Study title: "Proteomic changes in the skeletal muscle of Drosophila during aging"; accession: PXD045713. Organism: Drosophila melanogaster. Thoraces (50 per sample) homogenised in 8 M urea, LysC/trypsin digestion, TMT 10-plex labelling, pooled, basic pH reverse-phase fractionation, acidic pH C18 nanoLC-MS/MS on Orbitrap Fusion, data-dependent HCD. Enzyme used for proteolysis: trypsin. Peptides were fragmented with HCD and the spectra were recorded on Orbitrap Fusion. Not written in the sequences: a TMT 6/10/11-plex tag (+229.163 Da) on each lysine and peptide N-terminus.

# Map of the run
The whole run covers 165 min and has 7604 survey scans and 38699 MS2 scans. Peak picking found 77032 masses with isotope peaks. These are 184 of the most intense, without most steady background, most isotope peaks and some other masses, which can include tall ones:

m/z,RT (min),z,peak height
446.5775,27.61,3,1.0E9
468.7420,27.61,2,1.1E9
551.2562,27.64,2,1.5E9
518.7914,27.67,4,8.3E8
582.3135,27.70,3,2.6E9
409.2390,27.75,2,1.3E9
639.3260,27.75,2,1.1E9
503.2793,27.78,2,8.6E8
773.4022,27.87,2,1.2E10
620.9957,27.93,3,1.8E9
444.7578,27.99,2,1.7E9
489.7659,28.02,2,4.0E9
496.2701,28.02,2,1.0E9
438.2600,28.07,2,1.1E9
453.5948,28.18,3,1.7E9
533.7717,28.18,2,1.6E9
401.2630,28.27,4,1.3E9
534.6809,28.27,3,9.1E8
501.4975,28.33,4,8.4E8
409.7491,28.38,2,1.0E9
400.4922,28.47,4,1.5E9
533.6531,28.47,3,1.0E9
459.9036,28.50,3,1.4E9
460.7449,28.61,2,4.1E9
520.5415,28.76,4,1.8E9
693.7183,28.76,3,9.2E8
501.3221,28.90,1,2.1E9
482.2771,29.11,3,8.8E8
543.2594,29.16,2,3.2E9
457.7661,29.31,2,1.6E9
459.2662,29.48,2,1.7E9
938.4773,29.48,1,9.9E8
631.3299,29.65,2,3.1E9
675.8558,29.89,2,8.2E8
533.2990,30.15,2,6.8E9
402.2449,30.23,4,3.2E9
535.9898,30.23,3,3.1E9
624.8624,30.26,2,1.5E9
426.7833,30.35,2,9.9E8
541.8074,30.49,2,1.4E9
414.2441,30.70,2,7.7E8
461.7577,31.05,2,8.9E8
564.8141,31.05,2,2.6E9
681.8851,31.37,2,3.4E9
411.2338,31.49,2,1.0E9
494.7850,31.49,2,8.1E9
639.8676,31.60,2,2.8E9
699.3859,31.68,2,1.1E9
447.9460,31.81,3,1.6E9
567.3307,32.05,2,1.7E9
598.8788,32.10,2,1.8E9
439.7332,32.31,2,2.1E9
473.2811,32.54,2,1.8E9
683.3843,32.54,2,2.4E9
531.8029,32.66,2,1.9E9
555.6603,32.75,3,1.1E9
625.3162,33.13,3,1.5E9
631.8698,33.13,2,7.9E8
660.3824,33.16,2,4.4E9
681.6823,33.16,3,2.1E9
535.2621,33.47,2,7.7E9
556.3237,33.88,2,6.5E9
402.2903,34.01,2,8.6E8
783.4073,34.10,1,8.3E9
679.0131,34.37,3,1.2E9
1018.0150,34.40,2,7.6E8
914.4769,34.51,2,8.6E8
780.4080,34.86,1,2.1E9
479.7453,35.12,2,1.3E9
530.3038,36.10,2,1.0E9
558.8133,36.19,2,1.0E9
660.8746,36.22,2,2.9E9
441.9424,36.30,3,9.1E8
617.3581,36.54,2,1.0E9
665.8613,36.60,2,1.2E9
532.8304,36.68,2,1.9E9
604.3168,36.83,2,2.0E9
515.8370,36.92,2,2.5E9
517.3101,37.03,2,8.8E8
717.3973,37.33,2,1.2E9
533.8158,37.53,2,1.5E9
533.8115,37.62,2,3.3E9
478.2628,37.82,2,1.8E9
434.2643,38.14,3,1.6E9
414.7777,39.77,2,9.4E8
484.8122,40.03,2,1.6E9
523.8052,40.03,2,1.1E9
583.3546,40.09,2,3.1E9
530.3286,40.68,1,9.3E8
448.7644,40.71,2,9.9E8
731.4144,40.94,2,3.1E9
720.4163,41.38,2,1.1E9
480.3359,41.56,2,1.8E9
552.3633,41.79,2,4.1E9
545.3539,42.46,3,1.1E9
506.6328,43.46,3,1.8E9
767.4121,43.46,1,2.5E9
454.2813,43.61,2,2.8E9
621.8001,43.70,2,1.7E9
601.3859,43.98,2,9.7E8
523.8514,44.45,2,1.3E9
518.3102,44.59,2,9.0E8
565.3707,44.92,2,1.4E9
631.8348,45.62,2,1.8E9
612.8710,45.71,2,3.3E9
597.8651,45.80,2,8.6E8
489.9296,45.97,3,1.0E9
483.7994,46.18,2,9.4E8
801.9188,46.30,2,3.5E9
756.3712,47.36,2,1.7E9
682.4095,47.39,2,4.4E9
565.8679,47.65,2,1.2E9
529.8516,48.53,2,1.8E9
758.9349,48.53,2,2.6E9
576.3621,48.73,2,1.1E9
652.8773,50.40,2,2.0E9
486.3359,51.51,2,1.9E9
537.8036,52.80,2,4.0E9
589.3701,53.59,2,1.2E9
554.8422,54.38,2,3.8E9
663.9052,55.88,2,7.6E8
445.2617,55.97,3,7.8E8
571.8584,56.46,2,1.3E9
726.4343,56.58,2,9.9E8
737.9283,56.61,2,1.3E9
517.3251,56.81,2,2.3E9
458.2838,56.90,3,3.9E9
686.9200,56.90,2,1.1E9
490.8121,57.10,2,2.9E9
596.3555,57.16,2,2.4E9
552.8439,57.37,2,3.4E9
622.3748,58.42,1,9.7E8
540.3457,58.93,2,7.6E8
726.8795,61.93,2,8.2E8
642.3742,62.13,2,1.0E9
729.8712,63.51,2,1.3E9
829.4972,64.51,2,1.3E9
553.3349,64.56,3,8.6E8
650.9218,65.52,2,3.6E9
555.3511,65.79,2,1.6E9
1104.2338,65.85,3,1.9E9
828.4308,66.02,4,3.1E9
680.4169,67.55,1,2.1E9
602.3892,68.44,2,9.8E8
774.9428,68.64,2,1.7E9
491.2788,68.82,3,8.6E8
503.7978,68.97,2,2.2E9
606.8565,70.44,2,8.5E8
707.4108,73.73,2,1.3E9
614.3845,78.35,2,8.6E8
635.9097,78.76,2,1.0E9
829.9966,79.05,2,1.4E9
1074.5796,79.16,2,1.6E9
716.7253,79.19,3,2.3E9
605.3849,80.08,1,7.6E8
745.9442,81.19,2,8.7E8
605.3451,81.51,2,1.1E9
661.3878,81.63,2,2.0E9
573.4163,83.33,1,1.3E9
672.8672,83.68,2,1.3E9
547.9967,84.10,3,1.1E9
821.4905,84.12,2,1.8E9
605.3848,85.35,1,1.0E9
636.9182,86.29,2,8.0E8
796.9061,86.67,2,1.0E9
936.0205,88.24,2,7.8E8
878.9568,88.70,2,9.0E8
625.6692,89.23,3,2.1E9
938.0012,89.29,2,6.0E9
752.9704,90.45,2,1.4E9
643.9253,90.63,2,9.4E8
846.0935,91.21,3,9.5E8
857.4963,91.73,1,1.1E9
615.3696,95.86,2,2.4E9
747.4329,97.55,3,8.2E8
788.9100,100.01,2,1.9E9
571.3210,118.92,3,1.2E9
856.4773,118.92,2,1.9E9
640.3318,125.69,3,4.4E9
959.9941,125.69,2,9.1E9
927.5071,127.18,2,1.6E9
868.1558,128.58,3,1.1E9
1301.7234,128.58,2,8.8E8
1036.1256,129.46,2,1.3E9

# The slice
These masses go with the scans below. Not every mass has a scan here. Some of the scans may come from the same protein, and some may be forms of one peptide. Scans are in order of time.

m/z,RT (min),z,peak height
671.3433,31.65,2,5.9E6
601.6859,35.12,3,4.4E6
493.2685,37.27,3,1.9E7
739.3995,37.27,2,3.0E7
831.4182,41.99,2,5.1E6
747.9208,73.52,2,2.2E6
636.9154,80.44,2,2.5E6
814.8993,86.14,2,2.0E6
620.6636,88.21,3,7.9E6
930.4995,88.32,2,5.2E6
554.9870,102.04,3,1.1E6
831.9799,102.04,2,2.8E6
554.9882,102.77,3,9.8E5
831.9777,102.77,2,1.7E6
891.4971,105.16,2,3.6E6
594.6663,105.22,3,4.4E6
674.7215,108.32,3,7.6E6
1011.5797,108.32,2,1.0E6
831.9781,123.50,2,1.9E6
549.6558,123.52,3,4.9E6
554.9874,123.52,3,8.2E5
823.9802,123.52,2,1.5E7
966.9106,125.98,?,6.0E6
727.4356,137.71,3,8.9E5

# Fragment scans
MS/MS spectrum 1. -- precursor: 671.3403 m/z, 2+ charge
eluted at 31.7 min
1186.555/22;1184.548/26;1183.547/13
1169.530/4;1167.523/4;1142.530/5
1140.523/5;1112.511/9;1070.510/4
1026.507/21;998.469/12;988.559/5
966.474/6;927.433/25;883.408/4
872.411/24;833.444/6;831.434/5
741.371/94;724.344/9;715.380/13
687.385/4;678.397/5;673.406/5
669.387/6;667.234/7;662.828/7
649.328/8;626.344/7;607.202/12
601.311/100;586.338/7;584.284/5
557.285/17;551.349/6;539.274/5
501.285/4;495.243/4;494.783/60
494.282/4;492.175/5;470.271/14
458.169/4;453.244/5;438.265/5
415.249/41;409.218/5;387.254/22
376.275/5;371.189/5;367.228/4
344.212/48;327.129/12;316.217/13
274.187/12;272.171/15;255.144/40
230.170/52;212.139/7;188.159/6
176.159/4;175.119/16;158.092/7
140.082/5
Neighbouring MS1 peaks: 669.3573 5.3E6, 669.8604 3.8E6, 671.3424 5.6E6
Match: NAPNDMPTPR
Confidence in the match: 0.99
Protein: non-specific serine/threonine protein kinase (Vps15, Q9VHH2)
Peak identities:
m/z 175.119: y1
m/z 272.171: y2
m/z 470.271: y4
m/z 601.311: y5
m/z 927.433: y8
m/z 998.469: y9
m/z 344.212: b1
m/z 415.249: b2
m/z 626.344: b4
m/z 741.371: b5
m/z 872.411: b6
m/z 1070.510: b8
m/z 158.092: y1-NH3
m/z 255.144: y2-NH3
m/z 453.244: y4-NH3
m/z 584.284: y5-NH3
m/z 724.344: b5-NH3
m/z 316.217: a1
m/z 387.254: a2
m/z 662.828: parent-NH3++
m/z 327.129: PND internal
m/z 458.169: PNDM internal
m/z 230.170: cleaved tag

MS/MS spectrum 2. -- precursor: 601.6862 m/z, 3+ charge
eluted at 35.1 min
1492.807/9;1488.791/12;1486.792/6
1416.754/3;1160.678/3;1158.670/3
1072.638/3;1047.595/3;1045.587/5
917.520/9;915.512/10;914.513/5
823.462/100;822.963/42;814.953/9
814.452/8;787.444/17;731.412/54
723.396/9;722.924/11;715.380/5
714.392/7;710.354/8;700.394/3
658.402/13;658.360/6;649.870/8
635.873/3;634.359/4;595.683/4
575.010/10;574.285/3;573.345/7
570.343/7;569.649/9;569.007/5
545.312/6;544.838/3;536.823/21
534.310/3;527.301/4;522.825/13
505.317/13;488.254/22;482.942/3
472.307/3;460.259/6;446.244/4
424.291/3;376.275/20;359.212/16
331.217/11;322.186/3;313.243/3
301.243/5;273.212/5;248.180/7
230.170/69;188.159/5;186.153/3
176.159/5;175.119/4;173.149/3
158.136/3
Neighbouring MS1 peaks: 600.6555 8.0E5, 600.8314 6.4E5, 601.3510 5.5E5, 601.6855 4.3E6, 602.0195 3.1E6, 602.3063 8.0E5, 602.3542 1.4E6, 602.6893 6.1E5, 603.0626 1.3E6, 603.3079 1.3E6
Match: EELGGKPEEK
Confidence in the match: 0.99
Protein: Smallish, isoform O (smash, A0A0B4K615)
Peak identities:
m/z 376.275: y1
m/z 505.317: y2
m/z 634.359: y3
m/z 731.412: y4
m/z 544.838: y5++
m/z 573.345: y6++
m/z 658.402: y8++
m/z 722.924: y9++
m/z 359.212: b1
m/z 488.254: b2
m/z 658.360: b4
m/z 715.380: b5
m/z 1072.638: b6
m/z 536.823: b6++
m/z 649.870: b8++
m/z 714.392: b9++
m/z 331.217: a1
m/z 460.259: a2
m/z 595.683: parent-H2O+++
m/z 472.307: GGK internal
m/z 230.170: cleaved tag

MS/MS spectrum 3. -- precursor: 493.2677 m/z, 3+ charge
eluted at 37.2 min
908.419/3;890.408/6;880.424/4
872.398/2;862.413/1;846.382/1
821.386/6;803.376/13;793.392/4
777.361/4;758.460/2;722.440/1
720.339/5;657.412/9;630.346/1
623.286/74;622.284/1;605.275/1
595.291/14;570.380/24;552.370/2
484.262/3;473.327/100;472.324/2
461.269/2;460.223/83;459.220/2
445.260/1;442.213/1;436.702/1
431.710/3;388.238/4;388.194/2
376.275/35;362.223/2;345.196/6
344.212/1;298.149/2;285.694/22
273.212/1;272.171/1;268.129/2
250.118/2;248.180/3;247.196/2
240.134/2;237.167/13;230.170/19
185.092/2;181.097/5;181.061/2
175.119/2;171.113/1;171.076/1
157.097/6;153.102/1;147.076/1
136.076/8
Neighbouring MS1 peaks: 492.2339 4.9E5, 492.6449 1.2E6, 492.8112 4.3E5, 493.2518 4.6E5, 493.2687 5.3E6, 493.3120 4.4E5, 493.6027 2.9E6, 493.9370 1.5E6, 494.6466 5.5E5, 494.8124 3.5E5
Match: DDYPTSPPK
Confidence in the match: 0.99
Protein: Dorsal interacting protein 4 (lwr, Q7KNM2)
Peak identities:
m/z 376.275: y1
m/z 473.327: y2
m/z 237.167: y2++
m/z 570.380: y3
m/z 285.694: y3++
m/z 657.412: y4
m/z 758.460: y5
m/z 345.196: b1
m/z 460.223: b2
m/z 623.286: b3
m/z 720.339: b4
m/z 821.386: b5
m/z 908.419: b6
m/z 552.370: y3-H2O
m/z 442.213: b2-H2O
m/z 605.275: b3-H2O
m/z 803.376: b5-H2O
m/z 890.408: b6-H2O
m/z 595.291: a3
m/z 793.392: a5
m/z 880.424: a6
m/z 157.097: SP-CO internal
m/z 185.092: SP internal
m/z 136.076: imm Y
m/z 230.170: cleaved tag

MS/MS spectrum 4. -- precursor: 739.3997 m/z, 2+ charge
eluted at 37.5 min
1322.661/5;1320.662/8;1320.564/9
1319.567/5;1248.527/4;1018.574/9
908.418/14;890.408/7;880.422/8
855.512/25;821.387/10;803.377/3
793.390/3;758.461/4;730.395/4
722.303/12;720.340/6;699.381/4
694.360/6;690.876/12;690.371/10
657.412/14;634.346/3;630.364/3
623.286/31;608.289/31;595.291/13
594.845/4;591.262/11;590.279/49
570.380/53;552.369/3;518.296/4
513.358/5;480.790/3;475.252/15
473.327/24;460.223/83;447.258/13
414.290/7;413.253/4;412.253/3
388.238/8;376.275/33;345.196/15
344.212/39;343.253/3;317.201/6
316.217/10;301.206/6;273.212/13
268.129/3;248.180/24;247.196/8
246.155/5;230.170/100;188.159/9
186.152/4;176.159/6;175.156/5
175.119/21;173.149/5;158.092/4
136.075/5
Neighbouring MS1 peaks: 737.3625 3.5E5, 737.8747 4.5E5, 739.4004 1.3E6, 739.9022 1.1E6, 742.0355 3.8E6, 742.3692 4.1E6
The same neutral mass as scan 3, at another charge and at about the same time. The peaks in common include scan 3's b4, b5, b6, y1, y2, y3, y4 and y5.
Match: DDYPTSPPK
Confidence in the match: 0.99
Protein: Dorsal interacting protein 4 (lwr, Q7KNM2)
Peak identities:
m/z 376.275: y1
m/z 473.327: y2
m/z 570.380: y3
m/z 657.412: y4
m/z 758.461: y5
m/z 855.512: y6
m/z 1018.574: y7
m/z 345.196: b1
m/z 460.223: b2
m/z 623.286: b3
m/z 720.340: b4
m/z 821.387: b5
m/z 908.418: b6
m/z 552.369: y3-H2O
m/z 803.377: b5-H2O
m/z 890.408: b6-H2O
m/z 317.201: a1
m/z 595.291: a3
m/z 793.390: a5
m/z 880.422: a6
m/z 730.395: parent-H2O++
m/z 136.075: imm Y
m/z 230.170: cleaved tag

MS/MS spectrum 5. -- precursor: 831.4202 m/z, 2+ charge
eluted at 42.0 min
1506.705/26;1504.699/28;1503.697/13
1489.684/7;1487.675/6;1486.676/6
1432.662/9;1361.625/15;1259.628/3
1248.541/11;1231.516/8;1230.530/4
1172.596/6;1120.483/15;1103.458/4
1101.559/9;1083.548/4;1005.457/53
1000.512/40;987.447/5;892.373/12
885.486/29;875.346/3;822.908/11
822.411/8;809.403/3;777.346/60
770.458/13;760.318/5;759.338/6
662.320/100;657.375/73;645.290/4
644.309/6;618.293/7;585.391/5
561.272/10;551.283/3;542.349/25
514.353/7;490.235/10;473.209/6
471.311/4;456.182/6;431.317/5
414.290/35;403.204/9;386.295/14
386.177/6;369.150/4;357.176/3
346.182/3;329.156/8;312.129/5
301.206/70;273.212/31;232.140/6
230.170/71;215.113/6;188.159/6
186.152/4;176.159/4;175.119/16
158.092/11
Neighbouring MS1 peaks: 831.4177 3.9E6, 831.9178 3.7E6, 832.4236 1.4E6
Match: ALQDLDDTASGNGR
Confidence in the match: 0.99
Protein: non-specific serine/threonine protein kinase (Vps15, Q9VHH2)
Peak identities:
m/z 175.119: y1
m/z 232.140: y2
m/z 346.182: y3
m/z 403.204: y4
m/z 490.235: y5
m/z 561.272: y6
m/z 662.320: y7
m/z 777.346: y8
m/z 892.373: y9
m/z 1005.457: y10
m/z 1120.483: y11
m/z 1248.541: y12
m/z 1361.625: y13
m/z 301.206: b1
m/z 414.290: b2
m/z 542.349: b3
m/z 657.375: b4
m/z 770.458: b5
m/z 885.486: b6
m/z 1000.512: b7
m/z 1101.559: b8
m/z 1172.596: b9
m/z 1259.628: b10
m/z 158.092: y1-NH3
m/z 215.113: y2-NH3
m/z 329.156: y3-NH3
m/z 386.177: y4-NH3
m/z 473.209: y5-NH3
m/z 644.309: y7-H2O
m/z 645.290: y7-NH3
m/z 759.338: y8-H2O
m/z 760.318: y8-NH3
m/z 875.346: y9-NH3
m/z 987.447: y10-H2O
m/z 1103.458: y11-NH3
m/z 1230.530: y12-H2O
m/z 1231.516: y12-NH3
m/z 1083.548: b8-H2O
m/z 273.212: a1
m/z 386.295: a2
m/z 514.353: a3
m/z 822.411: parent-H2O++
m/z 822.908: parent-NH3++
m/z 357.176: LQD internal
m/z 230.170: cleaved tag

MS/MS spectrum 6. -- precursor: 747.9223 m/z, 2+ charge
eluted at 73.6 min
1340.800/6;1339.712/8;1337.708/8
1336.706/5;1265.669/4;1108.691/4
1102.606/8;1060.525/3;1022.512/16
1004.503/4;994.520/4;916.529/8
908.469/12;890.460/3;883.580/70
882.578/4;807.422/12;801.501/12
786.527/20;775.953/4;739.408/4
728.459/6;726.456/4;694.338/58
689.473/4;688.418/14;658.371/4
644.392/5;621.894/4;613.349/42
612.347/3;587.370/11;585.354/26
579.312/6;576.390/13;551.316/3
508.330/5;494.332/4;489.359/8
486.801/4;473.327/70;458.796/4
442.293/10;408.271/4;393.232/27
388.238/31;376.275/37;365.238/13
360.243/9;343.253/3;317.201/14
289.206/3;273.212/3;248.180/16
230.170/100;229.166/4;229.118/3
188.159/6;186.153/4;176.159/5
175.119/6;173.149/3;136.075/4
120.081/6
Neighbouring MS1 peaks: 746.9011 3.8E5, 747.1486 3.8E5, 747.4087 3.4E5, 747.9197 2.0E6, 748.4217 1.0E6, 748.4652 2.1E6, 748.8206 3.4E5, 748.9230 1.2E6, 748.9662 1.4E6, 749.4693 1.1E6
Match: YWDITNPK
Confidence in the match: 0.99
Protein: non-specific serine/threonine protein kinase (Vps15, Q9VHH2)
Peak identities:
m/z 376.275: y1
m/z 473.327: y2
m/z 587.370: y3
m/z 688.418: y4
m/z 801.501: y5
m/z 916.529: y6
m/z 1102.606: y7
m/z 393.232: b1
m/z 579.312: b2
m/z 694.338: b3
m/z 807.422: b4
m/z 908.469: b5
m/z 1022.512: b6
m/z 890.460: b5-H2O
m/z 1004.503: b6-H2O
m/z 365.238: a1
m/z 551.316: a2
m/z 994.520: a6
m/z 739.408: parent-NH3++
m/z 136.075: imm Y
m/z 230.170: cleaved tag

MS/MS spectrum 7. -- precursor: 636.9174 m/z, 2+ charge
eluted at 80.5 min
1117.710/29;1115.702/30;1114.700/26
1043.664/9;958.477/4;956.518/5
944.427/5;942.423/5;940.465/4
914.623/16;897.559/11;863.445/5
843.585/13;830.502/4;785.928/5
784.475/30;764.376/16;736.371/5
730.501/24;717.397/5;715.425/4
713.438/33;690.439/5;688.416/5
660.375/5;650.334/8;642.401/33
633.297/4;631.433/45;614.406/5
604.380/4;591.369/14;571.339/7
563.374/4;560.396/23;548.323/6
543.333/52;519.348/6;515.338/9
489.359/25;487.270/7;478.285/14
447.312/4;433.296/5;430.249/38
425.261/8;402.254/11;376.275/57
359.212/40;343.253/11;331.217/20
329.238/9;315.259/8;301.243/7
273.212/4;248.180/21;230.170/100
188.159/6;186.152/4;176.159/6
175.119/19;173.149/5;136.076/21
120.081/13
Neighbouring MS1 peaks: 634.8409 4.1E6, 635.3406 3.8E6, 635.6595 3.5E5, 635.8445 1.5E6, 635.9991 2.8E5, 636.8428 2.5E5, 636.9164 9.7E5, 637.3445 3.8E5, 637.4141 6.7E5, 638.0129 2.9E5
Match: EALVAALK
Confidence in the match: 0.99
Protein: Protein transport protein Sec31A (Sec31, A0A0B4LEZ1)
Peak identities:
m/z 376.275: y1
m/z 489.359: y2
m/z 560.396: y3
m/z 631.433: y4
m/z 730.501: y5
m/z 843.585: y6
m/z 914.623: y7
m/z 359.212: b1
m/z 430.249: b2
m/z 543.333: b3
m/z 642.401: b4
m/z 713.438: b5
m/z 784.475: b6
m/z 897.559: b7
m/z 614.406: y4-NH3
m/z 331.217: a1
m/z 402.254: a2
m/z 515.338: a3
m/z 230.170: cleaved tag

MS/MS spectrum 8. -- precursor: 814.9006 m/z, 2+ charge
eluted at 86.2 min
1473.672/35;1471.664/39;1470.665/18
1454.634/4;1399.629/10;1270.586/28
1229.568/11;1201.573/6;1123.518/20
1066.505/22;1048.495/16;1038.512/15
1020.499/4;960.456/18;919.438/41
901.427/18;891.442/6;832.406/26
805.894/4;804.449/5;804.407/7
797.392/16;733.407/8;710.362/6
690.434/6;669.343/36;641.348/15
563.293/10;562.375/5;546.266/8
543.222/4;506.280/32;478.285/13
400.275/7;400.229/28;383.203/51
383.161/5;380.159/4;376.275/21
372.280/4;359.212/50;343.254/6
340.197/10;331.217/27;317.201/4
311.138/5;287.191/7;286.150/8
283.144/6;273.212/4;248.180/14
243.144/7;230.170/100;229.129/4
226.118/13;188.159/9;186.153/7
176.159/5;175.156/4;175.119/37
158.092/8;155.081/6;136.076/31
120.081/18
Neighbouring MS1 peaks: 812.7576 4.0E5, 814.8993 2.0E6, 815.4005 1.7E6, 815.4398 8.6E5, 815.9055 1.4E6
Match: EFYYSFYPGAR
Confidence in the match: 0.99
Protein: a variant or close relative of Polypeptide N-acetylgalactosaminyltransferase 5 (Pgant5, Q6WV17)
Peak identities:
m/z 175.119: y1
m/z 400.229: y4
m/z 563.293: y5
m/z 710.362: y6
m/z 797.392: y7
m/z 960.456: y8
m/z 1123.518: y9
m/z 1270.586: y10
m/z 359.212: b1
m/z 506.280: b2
m/z 669.343: b3
m/z 832.406: b4
m/z 919.438: b5
m/z 1066.505: b6
m/z 1229.568: b7
m/z 158.092: y1-NH3
m/z 229.129: y2-NH3
m/z 286.150: y3-NH3
m/z 383.203: y4-NH3
m/z 546.266: y5-NH3
m/z 901.427: b5-H2O
m/z 1048.495: b6-H2O
m/z 331.217: a1
m/z 478.285: a2
m/z 641.348: a3
m/z 804.407: a4
m/z 891.442: a5
m/z 1038.512: a6
m/z 1201.573: a7
m/z 805.894: parent-H2O++
m/z 155.081: PG internal
m/z 226.118: PGA internal
m/z 283.144: FY-CO internal
m/z 311.138: FY internal
m/z 120.081: imm F
m/z 136.076: imm Y
m/z 230.170: cleaved tag

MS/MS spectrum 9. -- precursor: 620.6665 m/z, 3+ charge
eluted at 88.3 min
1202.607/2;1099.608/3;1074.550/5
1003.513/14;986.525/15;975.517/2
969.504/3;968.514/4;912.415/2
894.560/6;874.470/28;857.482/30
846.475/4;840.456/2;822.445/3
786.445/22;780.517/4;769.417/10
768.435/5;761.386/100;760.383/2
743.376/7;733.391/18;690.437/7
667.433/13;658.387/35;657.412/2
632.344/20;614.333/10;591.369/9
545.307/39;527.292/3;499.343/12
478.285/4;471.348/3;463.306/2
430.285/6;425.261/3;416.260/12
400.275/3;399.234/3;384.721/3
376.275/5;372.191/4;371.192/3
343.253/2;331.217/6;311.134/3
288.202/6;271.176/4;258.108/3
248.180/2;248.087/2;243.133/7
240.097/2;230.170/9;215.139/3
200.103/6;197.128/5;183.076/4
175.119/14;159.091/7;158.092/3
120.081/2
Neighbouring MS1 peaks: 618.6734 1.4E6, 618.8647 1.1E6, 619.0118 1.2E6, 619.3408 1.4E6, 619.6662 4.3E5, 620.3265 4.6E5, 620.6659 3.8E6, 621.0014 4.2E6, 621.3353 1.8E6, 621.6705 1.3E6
Match: TVDSELEAQIEQLR
Confidence in the match: 0.99
Protein: Arfaptin (Arfip, Q9VGQ8)
Peak identities:
m/z 175.119: y1
m/z 288.202: y2
m/z 416.260: y3
m/z 658.387: y5
m/z 786.445: y6
m/z 857.482: y7
m/z 986.525: y8
m/z 1099.608: y9
m/z 331.217: b1
m/z 430.285: b2
m/z 545.307: b3
m/z 632.344: b4
m/z 761.386: b5
m/z 874.470: b6
m/z 1003.513: b7
m/z 1074.550: b8
m/z 1202.607: b9
m/z 158.092: y1-NH3
m/z 271.176: y2-NH3
m/z 399.234: y3-NH3
m/z 527.292: y4-H2O
m/z 768.435: y6-H2O
m/z 769.417: y6-NH3
m/z 384.721: y6-H2O++
m/z 840.456: y7-NH3
m/z 968.514: y8-H2O
m/z 969.504: y8-NH3
m/z 614.333: b4-H2O
m/z 743.376: b5-H2O
m/z 733.391: a5
m/z 846.475: a6
m/z 975.517: a7
m/z 200.103: AQ internal
m/z 215.139: EL-CO internal
m/z 240.097: EQ-H2O internal
m/z 243.133: EL internal
m/z 258.108: EQ internal
m/z 371.192: QIE internal
m/z 230.170: cleaved tag

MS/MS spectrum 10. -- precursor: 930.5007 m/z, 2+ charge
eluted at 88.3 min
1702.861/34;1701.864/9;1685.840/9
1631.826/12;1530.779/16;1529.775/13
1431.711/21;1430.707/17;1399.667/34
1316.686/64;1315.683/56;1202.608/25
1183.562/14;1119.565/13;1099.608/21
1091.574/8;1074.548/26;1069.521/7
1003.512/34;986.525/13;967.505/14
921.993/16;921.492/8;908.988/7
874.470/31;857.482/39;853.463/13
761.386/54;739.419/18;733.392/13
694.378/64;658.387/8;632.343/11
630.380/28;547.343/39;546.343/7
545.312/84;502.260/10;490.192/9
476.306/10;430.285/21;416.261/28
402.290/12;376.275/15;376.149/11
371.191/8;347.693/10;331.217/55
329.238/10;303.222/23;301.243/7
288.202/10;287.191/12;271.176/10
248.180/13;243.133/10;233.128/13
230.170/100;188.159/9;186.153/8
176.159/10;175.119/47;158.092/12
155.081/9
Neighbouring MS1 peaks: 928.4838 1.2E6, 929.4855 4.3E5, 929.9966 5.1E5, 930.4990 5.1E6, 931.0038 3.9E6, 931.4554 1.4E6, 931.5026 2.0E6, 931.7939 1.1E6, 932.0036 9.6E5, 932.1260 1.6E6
Same neutral mass as scan 9, in a different charge state and at about the same time. Recurring here: scan 9's b9, y1, y2, y3, y5, y7, y8 and y9.
Match: TVDSELEAQIEQLR
Confidence in the match: 0.99
Protein: Arfaptin (Arfip, Q9VGQ8)
Peak identities:
m/z 175.119: y1
m/z 288.202: y2
m/z 416.261: y3
m/z 658.387: y5
m/z 857.482: y7
m/z 986.525: y8
m/z 1099.608: y9
m/z 1430.707: y12
m/z 1529.775: y13
m/z 331.217: b1
m/z 430.285: b2
m/z 545.312: b3
m/z 632.343: b4
m/z 761.386: b5
m/z 874.470: b6
m/z 1003.512: b7
m/z 1074.548: b8
m/z 1202.608: b9
m/z 1315.683: b10
m/z 158.092: y1-NH3
m/z 271.176: y2-NH3
m/z 303.222: a1
m/z 402.290: a2
m/z 733.392: a5
m/z 921.492: parent-H2O++
m/z 243.133: EL internal
m/z 371.191: QIE internal
m/z 230.170: cleaved tag
m/z 921.993: parent-H2O++ 13C
m/z 1316.686: b10 13C
m/z 1431.711: y12 13C
m/z 1530.779: y13 13C

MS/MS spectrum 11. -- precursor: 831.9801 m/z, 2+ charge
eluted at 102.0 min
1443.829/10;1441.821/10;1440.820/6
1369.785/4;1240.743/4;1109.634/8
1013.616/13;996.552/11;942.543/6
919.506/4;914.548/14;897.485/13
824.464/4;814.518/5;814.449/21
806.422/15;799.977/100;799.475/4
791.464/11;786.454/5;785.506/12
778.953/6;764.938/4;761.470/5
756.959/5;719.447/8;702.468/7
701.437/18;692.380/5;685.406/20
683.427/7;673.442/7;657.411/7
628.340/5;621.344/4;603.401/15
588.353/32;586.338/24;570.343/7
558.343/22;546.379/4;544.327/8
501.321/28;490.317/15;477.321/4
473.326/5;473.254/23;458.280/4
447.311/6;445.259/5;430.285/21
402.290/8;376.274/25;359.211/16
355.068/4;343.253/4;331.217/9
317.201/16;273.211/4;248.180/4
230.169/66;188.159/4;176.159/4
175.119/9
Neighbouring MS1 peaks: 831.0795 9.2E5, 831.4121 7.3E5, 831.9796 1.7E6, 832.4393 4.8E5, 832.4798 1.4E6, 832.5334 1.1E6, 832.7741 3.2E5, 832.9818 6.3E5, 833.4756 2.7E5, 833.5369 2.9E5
Match: ENIVEM(+15.99)VLNK
Confidence in the match: 0.99
Protein: Odorant binding protein 19b (Obp19b, E2DB84)
Peak identities:
m/z 376.274: y1
m/z 490.317: y2
m/z 603.401: y3
m/z 702.468: y4
m/z 359.211: b1
m/z 473.254: b2
m/z 586.338: b3
m/z 685.406: b4
m/z 814.449: b5
m/z 785.506: y5-CH4SO
m/z 914.548: y6-CH4SO
m/z 1013.616: y7-CH4SO
m/z 1240.743: y9-CH4SO
m/z 897.485: b6-CH4SO
m/z 996.552: b7-CH4SO
m/z 1109.634: b8-CH4SO
m/z 331.217: a1
m/z 445.259: a2
m/z 558.343: a3
m/z 657.411: a4
m/z 786.454: a5
m/z 799.977: parent-CH4SO++
m/z 230.169: cleaved tag
Looks chimeric with: DLYANIVM(+15.99)SGGTTMYPGIADR, charge 3, m/z 830.74; its peaks: y1 175.119, b2 458.280, b3 621.344, y6 628.340, b4 692.380, b5 806.422, b6 919.506

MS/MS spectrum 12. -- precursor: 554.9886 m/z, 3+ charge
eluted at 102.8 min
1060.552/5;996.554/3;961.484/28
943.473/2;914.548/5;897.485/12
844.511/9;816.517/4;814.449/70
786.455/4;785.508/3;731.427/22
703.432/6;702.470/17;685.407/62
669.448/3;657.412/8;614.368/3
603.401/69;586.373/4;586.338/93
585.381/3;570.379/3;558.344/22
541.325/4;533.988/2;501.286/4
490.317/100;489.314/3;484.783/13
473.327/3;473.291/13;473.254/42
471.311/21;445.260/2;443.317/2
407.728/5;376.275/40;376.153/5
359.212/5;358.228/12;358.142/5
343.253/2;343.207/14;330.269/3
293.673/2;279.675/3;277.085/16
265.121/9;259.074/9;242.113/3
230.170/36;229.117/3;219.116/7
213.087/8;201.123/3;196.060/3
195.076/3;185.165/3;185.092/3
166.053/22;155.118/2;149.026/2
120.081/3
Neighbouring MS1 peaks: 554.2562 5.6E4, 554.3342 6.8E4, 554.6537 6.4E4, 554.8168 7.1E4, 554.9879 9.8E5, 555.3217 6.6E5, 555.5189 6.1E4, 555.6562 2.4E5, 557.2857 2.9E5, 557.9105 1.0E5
Same neutral mass as scan 11, at another charge. The peaks in common include scan 11's b2, b3, b4, b5, y1, y2, y3 and y4.
Match: ENIVEM(+15.99)VLNK
Confidence in the match: 0.99
Protein: Odorant binding protein 19b (Obp19b, E2DB84)
Peak identities:
m/z 376.275: y1
m/z 490.317: y2
m/z 603.401: y3
m/z 702.470: y4
m/z 359.212: b1
m/z 473.254: b2
m/z 586.338: b3
m/z 685.407: b4
m/z 814.449: b5
m/z 961.484: b6
m/z 1060.552: b7
m/z 473.291: y2-NH3
m/z 586.373: y3-NH3
m/z 785.508: y5-CH4SO
m/z 914.548: y6-CH4SO
m/z 897.485: b6-CH4SO
m/z 943.473: b6-H2O
m/z 996.554: b7-CH4SO
m/z 445.260: a2
m/z 558.344: a3
m/z 657.412: a4
m/z 786.455: a5
m/z 201.123: VE-CO internal
m/z 229.117: VE internal
m/z 259.074: EM(+15.99)-H2O internal
m/z 277.085: EM(+15.99) internal
m/z 358.142: VEM(+15.99)-H2O internal
m/z 376.153: VEM(+15.99) internal
m/z 230.170: cleaved tag

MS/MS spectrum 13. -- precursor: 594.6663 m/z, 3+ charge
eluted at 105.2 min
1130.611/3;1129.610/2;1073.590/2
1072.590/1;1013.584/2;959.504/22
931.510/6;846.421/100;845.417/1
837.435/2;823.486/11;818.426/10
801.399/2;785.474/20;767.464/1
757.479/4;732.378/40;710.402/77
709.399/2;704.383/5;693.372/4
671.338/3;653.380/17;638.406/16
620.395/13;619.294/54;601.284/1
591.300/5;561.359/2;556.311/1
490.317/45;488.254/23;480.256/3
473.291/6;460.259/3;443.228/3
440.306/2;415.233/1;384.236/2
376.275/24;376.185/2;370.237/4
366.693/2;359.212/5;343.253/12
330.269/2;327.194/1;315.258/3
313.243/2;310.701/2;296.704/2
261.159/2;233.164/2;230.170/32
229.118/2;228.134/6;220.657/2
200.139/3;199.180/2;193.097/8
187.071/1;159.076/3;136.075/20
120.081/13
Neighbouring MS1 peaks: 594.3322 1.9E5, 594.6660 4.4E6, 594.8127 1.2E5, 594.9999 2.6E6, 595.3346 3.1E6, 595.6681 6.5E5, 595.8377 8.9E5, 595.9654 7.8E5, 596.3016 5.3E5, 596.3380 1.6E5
Match: EEMLNLLGYNK
Confidence in the match: 0.99
Protein: Protein transport protein Sec31A (Sec31, A0A0B4LEZ1)
Peak identities:
m/z 376.275: y1
m/z 490.317: y2
m/z 653.380: y3
m/z 327.194: y3++
m/z 710.402: y4
m/z 823.486: y5
m/z 359.212: b1
m/z 488.254: b2
m/z 619.294: b3
m/z 732.378: b4
m/z 846.421: b5
m/z 959.504: b6
m/z 1072.590: b7
m/z 1129.610: b8
m/z 473.291: y2-NH3
m/z 693.372: y4-NH3
m/z 601.284: b3-H2O
m/z 460.259: a2
m/z 591.300: a3
m/z 704.383: a4
m/z 818.426: a5
m/z 931.510: a6
m/z 200.139: LN-CO internal
m/z 228.134: LN internal
m/z 136.075: imm Y
m/z 230.170: cleaved tag
m/z 1073.590: b7 13C
m/z 1130.611: b8 13C

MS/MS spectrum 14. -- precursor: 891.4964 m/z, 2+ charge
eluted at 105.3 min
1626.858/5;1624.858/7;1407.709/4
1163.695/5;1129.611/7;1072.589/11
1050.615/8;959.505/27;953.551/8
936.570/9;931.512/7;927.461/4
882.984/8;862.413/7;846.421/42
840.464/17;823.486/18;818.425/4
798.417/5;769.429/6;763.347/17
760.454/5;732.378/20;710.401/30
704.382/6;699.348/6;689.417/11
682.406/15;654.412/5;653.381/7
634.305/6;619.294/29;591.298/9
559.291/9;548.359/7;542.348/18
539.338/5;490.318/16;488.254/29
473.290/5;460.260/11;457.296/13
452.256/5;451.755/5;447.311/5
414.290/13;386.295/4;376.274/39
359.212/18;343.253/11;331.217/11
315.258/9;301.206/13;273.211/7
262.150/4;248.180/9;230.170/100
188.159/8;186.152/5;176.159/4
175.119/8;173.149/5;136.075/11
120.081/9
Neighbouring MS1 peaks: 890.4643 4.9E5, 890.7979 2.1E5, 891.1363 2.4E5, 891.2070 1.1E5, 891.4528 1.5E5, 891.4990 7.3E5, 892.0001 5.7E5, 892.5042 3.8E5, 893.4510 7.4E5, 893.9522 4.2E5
The same neutral mass as scan 13, at another charge and at about the same time. Recurring here: that scan's b6, b7, b8, y1, y2, y3, y4 and y5.
Match: EEMLNLLGYNK
Confidence in the match: 0.99
Protein: Protein transport protein Sec31A (Sec31, A0A0B4LEZ1)
Peak identities:
m/z 376.274: y1
m/z 490.318: y2
m/z 653.381: y3
m/z 710.401: y4
m/z 823.486: y5
m/z 936.570: y6
m/z 1050.615: y7
m/z 1163.695: y8
m/z 359.212: b1
m/z 488.254: b2
m/z 619.294: b3
m/z 732.378: b4
m/z 846.421: b5
m/z 959.505: b6
m/z 1072.589: b7
m/z 1129.611: b8
m/z 473.290: y2-NH3
m/z 331.217: a1
m/z 460.260: a2
m/z 591.298: a3
m/z 704.382: a4
m/z 818.425: a5
m/z 931.512: a6
m/z 882.984: parent-NH3++
m/z 136.075: imm Y
m/z 230.170: cleaved tag

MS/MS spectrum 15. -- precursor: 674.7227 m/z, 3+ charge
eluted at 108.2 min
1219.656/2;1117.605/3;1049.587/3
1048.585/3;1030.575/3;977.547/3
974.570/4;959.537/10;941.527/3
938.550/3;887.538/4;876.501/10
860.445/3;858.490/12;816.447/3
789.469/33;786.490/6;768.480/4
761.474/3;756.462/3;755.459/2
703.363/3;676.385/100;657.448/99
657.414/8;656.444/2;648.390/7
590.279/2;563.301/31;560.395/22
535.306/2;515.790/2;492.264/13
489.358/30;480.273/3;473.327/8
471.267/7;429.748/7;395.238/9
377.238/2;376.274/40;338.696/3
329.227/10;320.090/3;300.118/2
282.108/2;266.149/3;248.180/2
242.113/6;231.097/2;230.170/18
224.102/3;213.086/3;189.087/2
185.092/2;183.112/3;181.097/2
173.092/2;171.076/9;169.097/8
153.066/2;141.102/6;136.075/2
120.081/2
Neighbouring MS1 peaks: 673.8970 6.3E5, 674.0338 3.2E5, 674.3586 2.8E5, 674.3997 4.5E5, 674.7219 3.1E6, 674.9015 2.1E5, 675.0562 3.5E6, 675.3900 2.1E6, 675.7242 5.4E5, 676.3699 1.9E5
Match: FDALISTASTEPALK
Confidence in the match: 0.99
Protein: UDP-N-acetylglucosamine transferase subunit ALG13 (Q29QL2)
Peak identities:
m/z 376.274: y1
m/z 489.358: y2
m/z 560.395: y3
m/z 657.448: y4
m/z 329.227: y4++
m/z 786.490: y5
m/z 887.538: y6
m/z 974.570: y7
m/z 377.238: b1
m/z 492.264: b2
m/z 563.301: b3
m/z 676.385: b4
m/z 789.469: b5
m/z 876.501: b6
m/z 977.547: b7
m/z 1048.585: b8
m/z 768.480: y5-H2O
m/z 858.490: b6-H2O
m/z 959.537: b7-H2O
m/z 1030.575: b8-H2O
m/z 1117.605: b9-H2O
m/z 535.306: a3
m/z 648.390: a4
m/z 761.474: a5
m/z 141.102: PA-CO internal
m/z 169.097: PA internal
m/z 171.076: ST-H2O internal
m/z 173.092: TA internal
m/z 189.087: ST internal
m/z 213.086: TE-H2O internal
m/z 231.097: TE internal
m/z 120.081: imm F
m/z 230.170: cleaved tag
m/z 1049.587: b8 13C

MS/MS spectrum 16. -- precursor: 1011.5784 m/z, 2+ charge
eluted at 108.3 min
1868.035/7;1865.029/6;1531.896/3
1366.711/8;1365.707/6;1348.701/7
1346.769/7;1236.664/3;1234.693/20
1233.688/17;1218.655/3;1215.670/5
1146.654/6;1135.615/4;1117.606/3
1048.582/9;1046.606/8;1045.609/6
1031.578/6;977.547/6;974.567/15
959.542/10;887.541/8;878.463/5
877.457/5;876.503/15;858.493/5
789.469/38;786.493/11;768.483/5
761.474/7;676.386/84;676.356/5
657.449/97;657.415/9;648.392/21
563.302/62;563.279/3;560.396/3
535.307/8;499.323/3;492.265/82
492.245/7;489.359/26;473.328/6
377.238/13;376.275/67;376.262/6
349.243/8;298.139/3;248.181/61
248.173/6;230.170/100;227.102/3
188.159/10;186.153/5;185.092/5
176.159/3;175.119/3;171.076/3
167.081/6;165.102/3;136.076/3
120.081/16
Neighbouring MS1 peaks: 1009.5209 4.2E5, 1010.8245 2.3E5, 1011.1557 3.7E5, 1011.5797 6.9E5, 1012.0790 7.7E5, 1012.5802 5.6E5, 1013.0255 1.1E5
Same neutral mass as scan 15, in a different charge state and at about the same time. Recurring here: that scan's b8, y1, y2, y3, y4, y5, y6 and y7.
Match: FDALISTASTEPALK
Confidence in the match: 0.99
Protein: UDP-N-acetylglucosamine transferase subunit ALG13 (Q29QL2)
Peak identities:
m/z 376.275: y1
m/z 489.359: y2
m/z 560.396: y3
m/z 657.449: y4
m/z 786.493: y5
m/z 887.541: y6
m/z 974.567: y7
m/z 1045.609: y8
m/z 1146.654: y9
m/z 1233.688: y10
m/z 1346.769: y11
m/z 377.238: b1
m/z 492.265: b2
m/z 563.302: b3
m/z 676.386: b4
m/z 789.469: b5
m/z 876.503: b6
m/z 977.547: b7
m/z 1048.582: b8
m/z 1135.615: b9
m/z 1236.664: b10
m/z 1365.707: b11
m/z 768.483: y5-H2O
m/z 1215.670: y10-H2O
m/z 858.493: b6-H2O
m/z 959.542: b7-H2O
m/z 1117.606: b9-H2O
m/z 1218.655: b10-H2O
m/z 349.243: a1
m/z 535.307: a3
m/z 648.392: a4
m/z 761.474: a5
m/z 227.102: EP internal
m/z 298.139: EPA internal
m/z 120.081: imm F
m/z 230.170: cleaved tag
m/z 1234.693: y10 13C
m/z 1366.711: b11 13C

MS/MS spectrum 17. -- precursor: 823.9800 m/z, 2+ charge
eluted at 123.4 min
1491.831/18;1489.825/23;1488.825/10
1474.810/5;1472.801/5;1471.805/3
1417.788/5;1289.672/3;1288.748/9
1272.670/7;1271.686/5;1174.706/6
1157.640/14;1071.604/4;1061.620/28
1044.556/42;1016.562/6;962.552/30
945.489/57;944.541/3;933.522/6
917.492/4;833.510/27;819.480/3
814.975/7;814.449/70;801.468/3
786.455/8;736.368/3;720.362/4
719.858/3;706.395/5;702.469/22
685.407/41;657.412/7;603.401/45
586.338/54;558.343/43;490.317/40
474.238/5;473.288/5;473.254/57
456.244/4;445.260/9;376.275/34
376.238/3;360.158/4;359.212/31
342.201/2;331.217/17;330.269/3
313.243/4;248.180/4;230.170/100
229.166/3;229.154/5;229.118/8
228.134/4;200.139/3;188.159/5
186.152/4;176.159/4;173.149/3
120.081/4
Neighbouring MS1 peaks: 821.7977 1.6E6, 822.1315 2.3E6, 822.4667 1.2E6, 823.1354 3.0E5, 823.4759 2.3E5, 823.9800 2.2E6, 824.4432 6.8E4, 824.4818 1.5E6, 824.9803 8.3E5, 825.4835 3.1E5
Relative to scan 12, this peptide measures about 16.00 Da lighter. Shared peaks include that scan's b2, b3, b4, b5, y1, y2, y3 and y4. Moved by the same mass: that scan's b6 to 945.489, b7 to 1044.556.
Match: ENIVEMVLNK
Confidence in the match: 0.99
Protein: Odorant binding protein 19b (Obp19b, E2DB84)
Peak identities:
m/z 376.275: y1
m/z 490.317: y2
m/z 603.401: y3
m/z 702.469: y4
m/z 833.510: y5
m/z 962.552: y6
m/z 1061.620: y7
m/z 1174.706: y8
m/z 1288.748: y9
m/z 359.212: b1
m/z 473.254: b2
m/z 586.338: b3
m/z 685.407: b4
m/z 814.449: b5
m/z 945.489: b6
m/z 1044.556: b7
m/z 1157.640: b8
m/z 1271.686: b9
m/z 473.288: y2-NH3
m/z 944.541: y6-H2O
m/z 331.217: a1
m/z 445.260: a2
m/z 558.343: a3
m/z 657.412: a4
m/z 786.455: a5
m/z 917.492: a6
m/z 1016.562: a7
m/z 814.975: parent-H2O++
m/z 200.139: NI-CO internal
m/z 228.134: NI internal
m/z 229.118: VE internal
m/z 342.201: IVE internal
m/z 360.158: VEM internal
m/z 456.244: NIVE internal
m/z 230.170: cleaved tag

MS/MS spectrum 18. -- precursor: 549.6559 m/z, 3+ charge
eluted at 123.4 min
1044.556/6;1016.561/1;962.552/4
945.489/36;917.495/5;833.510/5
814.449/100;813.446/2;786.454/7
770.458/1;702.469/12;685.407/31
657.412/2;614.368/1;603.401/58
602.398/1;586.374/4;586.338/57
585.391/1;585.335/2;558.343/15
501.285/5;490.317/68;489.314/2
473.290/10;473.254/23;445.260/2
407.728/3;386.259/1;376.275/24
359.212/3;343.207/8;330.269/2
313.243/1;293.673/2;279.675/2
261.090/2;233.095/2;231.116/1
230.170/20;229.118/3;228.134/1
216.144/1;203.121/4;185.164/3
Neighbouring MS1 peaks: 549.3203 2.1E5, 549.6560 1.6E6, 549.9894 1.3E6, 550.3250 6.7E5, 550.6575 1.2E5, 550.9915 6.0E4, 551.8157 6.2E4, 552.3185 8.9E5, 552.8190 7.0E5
Same neutral mass as scan 17, in a different charge state and at about the same time. The peaks in common include that scan's b6, b7, y1, y2, y3, y4, y5 and y6.
Match: ENIVEMVLNK
Confidence in the match: 0.99
Protein: Odorant binding protein 19b (Obp19b, E2DB84)
Peak identities:
m/z 376.275: y1
m/z 490.317: y2
m/z 603.401: y3
m/z 702.469: y4
m/z 833.510: y5
m/z 962.552: y6
m/z 359.212: b1
m/z 473.254: b2
m/z 586.338: b3
m/z 685.407: b4
m/z 814.449: b5
m/z 945.489: b6
m/z 1044.556: b7
m/z 473.290: y2-NH3
m/z 585.391: y3-H2O
m/z 586.374: y3-NH3
m/z 445.260: a2
m/z 558.343: a3
m/z 657.412: a4
m/z 786.454: a5
m/z 917.495: a6
m/z 1016.561: a7
m/z 203.121: MV-CO internal
m/z 228.134: NI internal
m/z 229.118: VE internal
m/z 231.116: MV internal
m/z 233.095: EM-CO internal
m/z 261.090: EM internal
m/z 230.170: cleaved tag

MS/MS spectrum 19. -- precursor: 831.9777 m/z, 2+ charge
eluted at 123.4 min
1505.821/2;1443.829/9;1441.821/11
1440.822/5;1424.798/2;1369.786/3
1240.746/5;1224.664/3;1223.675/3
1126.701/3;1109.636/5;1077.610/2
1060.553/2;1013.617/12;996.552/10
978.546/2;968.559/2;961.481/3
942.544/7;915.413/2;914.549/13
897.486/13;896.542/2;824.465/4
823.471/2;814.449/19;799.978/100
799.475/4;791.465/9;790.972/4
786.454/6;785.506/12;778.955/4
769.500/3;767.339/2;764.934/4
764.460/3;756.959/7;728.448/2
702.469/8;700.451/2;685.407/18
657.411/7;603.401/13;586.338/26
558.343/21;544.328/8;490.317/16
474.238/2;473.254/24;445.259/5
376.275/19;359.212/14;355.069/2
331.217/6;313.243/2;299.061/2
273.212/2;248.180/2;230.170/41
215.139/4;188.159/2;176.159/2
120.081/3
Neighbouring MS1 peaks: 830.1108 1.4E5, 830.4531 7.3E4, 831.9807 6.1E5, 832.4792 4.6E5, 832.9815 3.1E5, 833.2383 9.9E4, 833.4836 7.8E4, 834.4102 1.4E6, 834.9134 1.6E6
Same neutral mass as scan 12, at another charge, but 21 min later. Shared peaks include that scan's b4, b5, b6, b7, y1, y2, y3 and y4.
Match: ENIVEM(+15.99)VLNK
Confidence in the match: 0.99
Protein: Odorant binding protein 19b (Obp19b, E2DB84)
Peak identities:
m/z 376.275: y1
m/z 490.317: y2
m/z 603.401: y3
m/z 702.469: y4
m/z 978.546: y6
m/z 1077.610: y7
m/z 359.212: b1
m/z 473.254: b2
m/z 586.338: b3
m/z 685.407: b4
m/z 814.449: b5
m/z 961.481: b6
m/z 1060.553: b7
m/z 785.506: y5-CH4SO
m/z 914.549: y6-CH4SO
m/z 1013.617: y7-CH4SO
m/z 1126.701: y8-CH4SO
m/z 1240.746: y9-CH4SO
m/z 897.486: b6-CH4SO
m/z 996.552: b7-CH4SO
m/z 1109.636: b8-CH4SO
m/z 1223.675: b9-CH4SO
m/z 331.217: a1
m/z 445.259: a2
m/z 558.343: a3
m/z 657.411: a4
m/z 786.454: a5
m/z 799.978: parent-CH4SO++
m/z 474.238: M(+15.99)VLN internal
m/z 230.170: cleaved tag

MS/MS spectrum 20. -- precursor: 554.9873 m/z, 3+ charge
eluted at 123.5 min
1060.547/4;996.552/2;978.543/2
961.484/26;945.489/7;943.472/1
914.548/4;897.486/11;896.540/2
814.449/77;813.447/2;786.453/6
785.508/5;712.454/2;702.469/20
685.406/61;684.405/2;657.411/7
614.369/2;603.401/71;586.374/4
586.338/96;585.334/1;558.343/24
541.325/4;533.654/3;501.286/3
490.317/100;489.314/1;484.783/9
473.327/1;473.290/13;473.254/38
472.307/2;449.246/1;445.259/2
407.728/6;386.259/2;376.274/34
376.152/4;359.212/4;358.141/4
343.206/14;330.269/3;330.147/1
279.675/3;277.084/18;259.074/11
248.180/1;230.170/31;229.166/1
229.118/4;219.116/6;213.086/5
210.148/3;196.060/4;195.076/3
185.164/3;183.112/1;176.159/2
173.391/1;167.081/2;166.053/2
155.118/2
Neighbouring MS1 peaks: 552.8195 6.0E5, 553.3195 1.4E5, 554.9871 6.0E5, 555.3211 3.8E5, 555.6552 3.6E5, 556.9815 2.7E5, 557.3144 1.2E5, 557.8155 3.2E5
The same neutral mass as scan 19, at another charge and at about the same time. Shared peaks include that scan's b5, b6, b7, y1, y2, y3, y4 and y6.
Match: ENIVEM(+15.99)VLNK
Confidence in the match: 0.99
Protein: Odorant binding protein 19b (Obp19b, E2DB84)
Peak identities:
m/z 376.274: y1
m/z 490.317: y2
m/z 603.401: y3
m/z 702.469: y4
m/z 978.543: y6
m/z 359.212: b1
m/z 473.254: b2
m/z 586.338: b3
m/z 685.406: b4
m/z 814.449: b5
m/z 961.484: b6
m/z 1060.547: b7
m/z 472.307: y2-H2O
m/z 473.290: y2-NH3
m/z 586.374: y3-NH3
m/z 785.508: y5-CH4SO
m/z 914.548: y6-CH4SO
m/z 897.486: b6-CH4SO
m/z 943.472: b6-H2O
m/z 996.552: b7-CH4SO
m/z 445.259: a2
m/z 558.343: a3
m/z 657.411: a4
m/z 786.453: a5
m/z 533.654: parent-CH4SO+++
m/z 229.118: VE internal
m/z 259.074: EM(+15.99)-H2O internal
m/z 277.084: EM(+15.99) internal
m/z 358.141: VEM(+15.99)-H2O internal
m/z 376.152: VEM(+15.99) internal
m/z 230.170: cleaved tag

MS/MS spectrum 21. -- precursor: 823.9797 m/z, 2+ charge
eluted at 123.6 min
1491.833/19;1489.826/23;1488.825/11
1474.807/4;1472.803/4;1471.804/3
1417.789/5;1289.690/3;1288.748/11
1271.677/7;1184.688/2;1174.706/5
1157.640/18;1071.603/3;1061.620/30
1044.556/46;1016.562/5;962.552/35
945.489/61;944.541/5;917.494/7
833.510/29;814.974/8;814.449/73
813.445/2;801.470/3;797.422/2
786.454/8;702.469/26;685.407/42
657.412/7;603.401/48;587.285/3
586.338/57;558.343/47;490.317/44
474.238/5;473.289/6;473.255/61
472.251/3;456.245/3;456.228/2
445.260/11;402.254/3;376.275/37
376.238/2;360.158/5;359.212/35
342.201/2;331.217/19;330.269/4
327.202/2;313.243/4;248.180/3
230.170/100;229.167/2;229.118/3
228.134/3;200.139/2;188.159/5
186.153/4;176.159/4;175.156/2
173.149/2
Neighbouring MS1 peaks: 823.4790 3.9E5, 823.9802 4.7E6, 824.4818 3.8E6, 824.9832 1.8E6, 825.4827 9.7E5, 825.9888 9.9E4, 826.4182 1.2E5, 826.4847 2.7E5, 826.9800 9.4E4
The same precursor as scan 17 and at about the same time. Shared peaks include scan 17's y2, y3, y4, y5, y6, y7, y8 and y9.
Match: ENIVEMVLNK
Confidence in the match: 0.99
Protein: Odorant binding protein 19b (Obp19b, E2DB84)
Peak identities:
m/z 376.275: y1
m/z 490.317: y2
m/z 603.401: y3
m/z 702.469: y4
m/z 833.510: y5
m/z 962.552: y6
m/z 1061.620: y7
m/z 1174.706: y8
m/z 1288.748: y9
m/z 359.212: b1
m/z 473.255: b2
m/z 586.338: b3
m/z 685.407: b4
m/z 814.449: b5
m/z 945.489: b6
m/z 1044.556: b7
m/z 1157.640: b8
m/z 1271.677: b9
m/z 473.289: y2-NH3
m/z 944.541: y6-H2O
m/z 456.228: b2-NH3
m/z 797.422: b5-NH3
m/z 331.217: a1
m/z 445.260: a2
m/z 558.343: a3
m/z 657.412: a4
m/z 786.454: a5
m/z 917.494: a6
m/z 1016.562: a7
m/z 814.974: parent-H2O++
m/z 200.139: NI-CO internal
m/z 228.134: NI internal
m/z 229.118: VE internal
m/z 327.202: NIV internal
m/z 342.201: IVE internal
m/z 360.158: VEM internal
m/z 456.245: NIVE internal
m/z 230.170: cleaved tag

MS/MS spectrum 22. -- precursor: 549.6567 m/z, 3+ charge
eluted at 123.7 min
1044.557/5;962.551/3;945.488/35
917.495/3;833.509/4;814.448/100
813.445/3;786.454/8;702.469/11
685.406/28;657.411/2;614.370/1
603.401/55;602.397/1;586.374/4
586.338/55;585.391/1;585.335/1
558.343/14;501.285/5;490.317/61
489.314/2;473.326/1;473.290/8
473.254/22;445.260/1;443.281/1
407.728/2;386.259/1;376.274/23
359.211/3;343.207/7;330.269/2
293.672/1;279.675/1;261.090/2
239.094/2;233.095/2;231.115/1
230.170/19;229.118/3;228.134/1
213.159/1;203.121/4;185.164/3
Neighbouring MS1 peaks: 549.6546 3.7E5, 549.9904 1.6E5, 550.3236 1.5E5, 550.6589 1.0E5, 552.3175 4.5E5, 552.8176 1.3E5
Same precursor as scan 18 and at about the same time. The peaks in common include that scan's b6, b7, y1, y2, y3, y4, y5 and y6.
Match: ENIVEMVLNK
Confidence in the match: 0.99
Protein: Odorant binding protein 19b (Obp19b, E2DB84)
Peak identities:
m/z 376.274: y1
m/z 490.317: y2
m/z 603.401: y3
m/z 702.469: y4
m/z 833.509: y5
m/z 962.551: y6
m/z 359.211: b1
m/z 473.254: b2
m/z 586.338: b3
m/z 685.406: b4
m/z 814.448: b5
m/z 945.488: b6
m/z 1044.557: b7
m/z 473.290: y2-NH3
m/z 585.391: y3-H2O
m/z 586.374: y3-NH3
m/z 445.260: a2
m/z 558.343: a3
m/z 657.411: a4
m/z 786.454: a5
m/z 917.495: a6
m/z 185.164: IV-CO internal
m/z 203.121: MV-CO internal
m/z 213.159: IV internal
m/z 228.134: NI internal
m/z 229.118: VE internal
m/z 231.115: MV internal
m/z 233.095: EM-CO internal
m/z 261.090: EM internal
m/z 230.170: cleaved tag

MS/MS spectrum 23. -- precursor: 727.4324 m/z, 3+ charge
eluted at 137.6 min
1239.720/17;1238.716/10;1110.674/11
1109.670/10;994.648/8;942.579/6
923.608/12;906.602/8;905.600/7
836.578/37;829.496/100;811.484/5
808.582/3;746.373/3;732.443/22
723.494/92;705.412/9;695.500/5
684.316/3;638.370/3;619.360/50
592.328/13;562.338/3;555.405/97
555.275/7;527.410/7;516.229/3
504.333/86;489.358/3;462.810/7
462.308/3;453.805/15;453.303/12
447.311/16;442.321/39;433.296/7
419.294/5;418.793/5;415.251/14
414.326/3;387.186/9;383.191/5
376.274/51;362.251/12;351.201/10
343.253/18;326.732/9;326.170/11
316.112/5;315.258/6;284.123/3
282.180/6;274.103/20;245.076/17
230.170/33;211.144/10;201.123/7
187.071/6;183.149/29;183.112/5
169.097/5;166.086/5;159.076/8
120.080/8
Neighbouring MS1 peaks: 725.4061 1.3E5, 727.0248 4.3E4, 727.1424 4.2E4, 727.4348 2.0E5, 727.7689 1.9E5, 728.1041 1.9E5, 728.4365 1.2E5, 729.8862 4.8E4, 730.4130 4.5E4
Match: LVLPALSADELPLDGAK
Confidence in the match: 0.99
Protein: FI23980p1 (Gpkow, Q9VES0)
Peak identities:
m/z 376.274: y1
m/z 447.311: y2
m/z 504.333: y3
m/z 619.360: y4
m/z 732.443: y5
m/z 829.496: y6
m/z 415.251: y6++
m/z 942.579: y7
m/z 343.253: b1
m/z 442.321: b2
m/z 555.405: b3
m/z 723.494: b5
m/z 836.578: b6
m/z 923.608: b7
m/z 994.648: b8
m/z 1109.670: b9
m/z 1238.716: b10
m/z 811.484: y6-H2O
m/z 905.600: b7-H2O
m/z 315.258: a1
m/z 414.326: a2
m/z 527.410: a3
m/z 695.500: a5
m/z 808.582: a6
m/z 159.076: SA internal
m/z 169.097: PA internal
m/z 183.112: LS-H2O internal
m/z 183.149: LP-CO internal
m/z 187.071: AD internal
m/z 201.123: LS internal
m/z 211.144: LP internal
m/z 245.076: DE internal
m/z 274.103: SAD internal
m/z 282.180: LPA internal
m/z 316.112: ADE internal
m/z 326.170: PLD internal
m/z 383.191: PLDG internal
m/z 387.186: LSAD internal
m/z 555.275: PALSAD internal
m/z 230.170: cleaved tag
m/z 906.602: b7-H2O 13C
m/z 1110.674: b9 13C

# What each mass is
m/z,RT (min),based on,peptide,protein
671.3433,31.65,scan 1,NAPNDMPTPR,Vps15
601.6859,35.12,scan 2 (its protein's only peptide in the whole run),EELGGKPEEK,smash (rests on one peptide)
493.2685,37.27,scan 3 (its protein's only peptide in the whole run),DDYPTSPPK,lwr (rests on one peptide)
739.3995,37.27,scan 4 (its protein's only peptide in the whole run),DDYPTSPPK,lwr (rests on one peptide)
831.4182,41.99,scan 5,ALQDLDDTASGNGR,Vps15
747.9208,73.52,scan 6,YWDITNPK,Vps15
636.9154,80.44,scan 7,EALVAALK,Sec31
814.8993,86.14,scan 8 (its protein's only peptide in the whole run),EFYYSFYPGAR,a variant or close relative of Pgant5 (rests on one peptide)
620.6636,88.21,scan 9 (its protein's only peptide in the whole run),TVDSELEAQIEQLR,Arfip (rests on one peptide)
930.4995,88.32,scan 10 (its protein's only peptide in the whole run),TVDSELEAQIEQLR,Arfip (rests on one peptide)
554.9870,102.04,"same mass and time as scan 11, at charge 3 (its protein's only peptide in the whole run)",ENIVEM(+15.99)VLNK,Obp19b (rests on one peptide)
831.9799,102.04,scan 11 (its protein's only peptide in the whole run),ENIVEM(+15.99)VLNK,Obp19b (rests on one peptide)
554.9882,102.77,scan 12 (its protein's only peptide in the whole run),ENIVEM(+15.99)VLNK,Obp19b (rests on one peptide)
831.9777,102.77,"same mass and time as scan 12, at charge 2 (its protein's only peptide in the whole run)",ENIVEM(+15.99)VLNK,Obp19b (rests on one peptide)
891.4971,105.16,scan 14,EEMLNLLGYNK,Sec31
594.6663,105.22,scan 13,EEMLNLLGYNK,Sec31
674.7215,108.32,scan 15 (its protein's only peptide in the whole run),FDALISTASTEPALK,UDP-N-acetylglucosamine transferase subunit ALG13 (Q29QL2) (rests on one peptide)
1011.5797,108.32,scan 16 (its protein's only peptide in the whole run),FDALISTASTEPALK,UDP-N-acetylglucosamine transferase subunit ALG13 (Q29QL2) (rests on one peptide)
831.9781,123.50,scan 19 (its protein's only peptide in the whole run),ENIVEM(+15.99)VLNK,Obp19b (rests on one peptide)
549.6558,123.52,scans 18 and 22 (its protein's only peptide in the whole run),ENIVEMVLNK,Obp19b (rests on one peptide)
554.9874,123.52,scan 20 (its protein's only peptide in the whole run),ENIVEM(+15.99)VLNK,Obp19b (rests on one peptide)
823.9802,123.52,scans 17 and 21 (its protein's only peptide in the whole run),ENIVEMVLNK,Obp19b (rests on one peptide)
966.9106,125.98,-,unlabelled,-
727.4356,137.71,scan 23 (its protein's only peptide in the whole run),LVLPALSADELPLDGAK,Gpkow (rests on one peptide)

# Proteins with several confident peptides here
- Scans 1, 5 and 6: 3 peptides of non-specific serine/threonine protein kinase (Vps15, Q9VHH2). These scans cover residues 523-532, 810-823 and 1238-1245 of its 1342 residues.
- Scans 7, 13 and 14: 2 peptides of Protein transport protein Sec31A (Sec31, A0A0B4LEZ1). These scans cover residues 462-472 and 643-650 of its 1260 residues.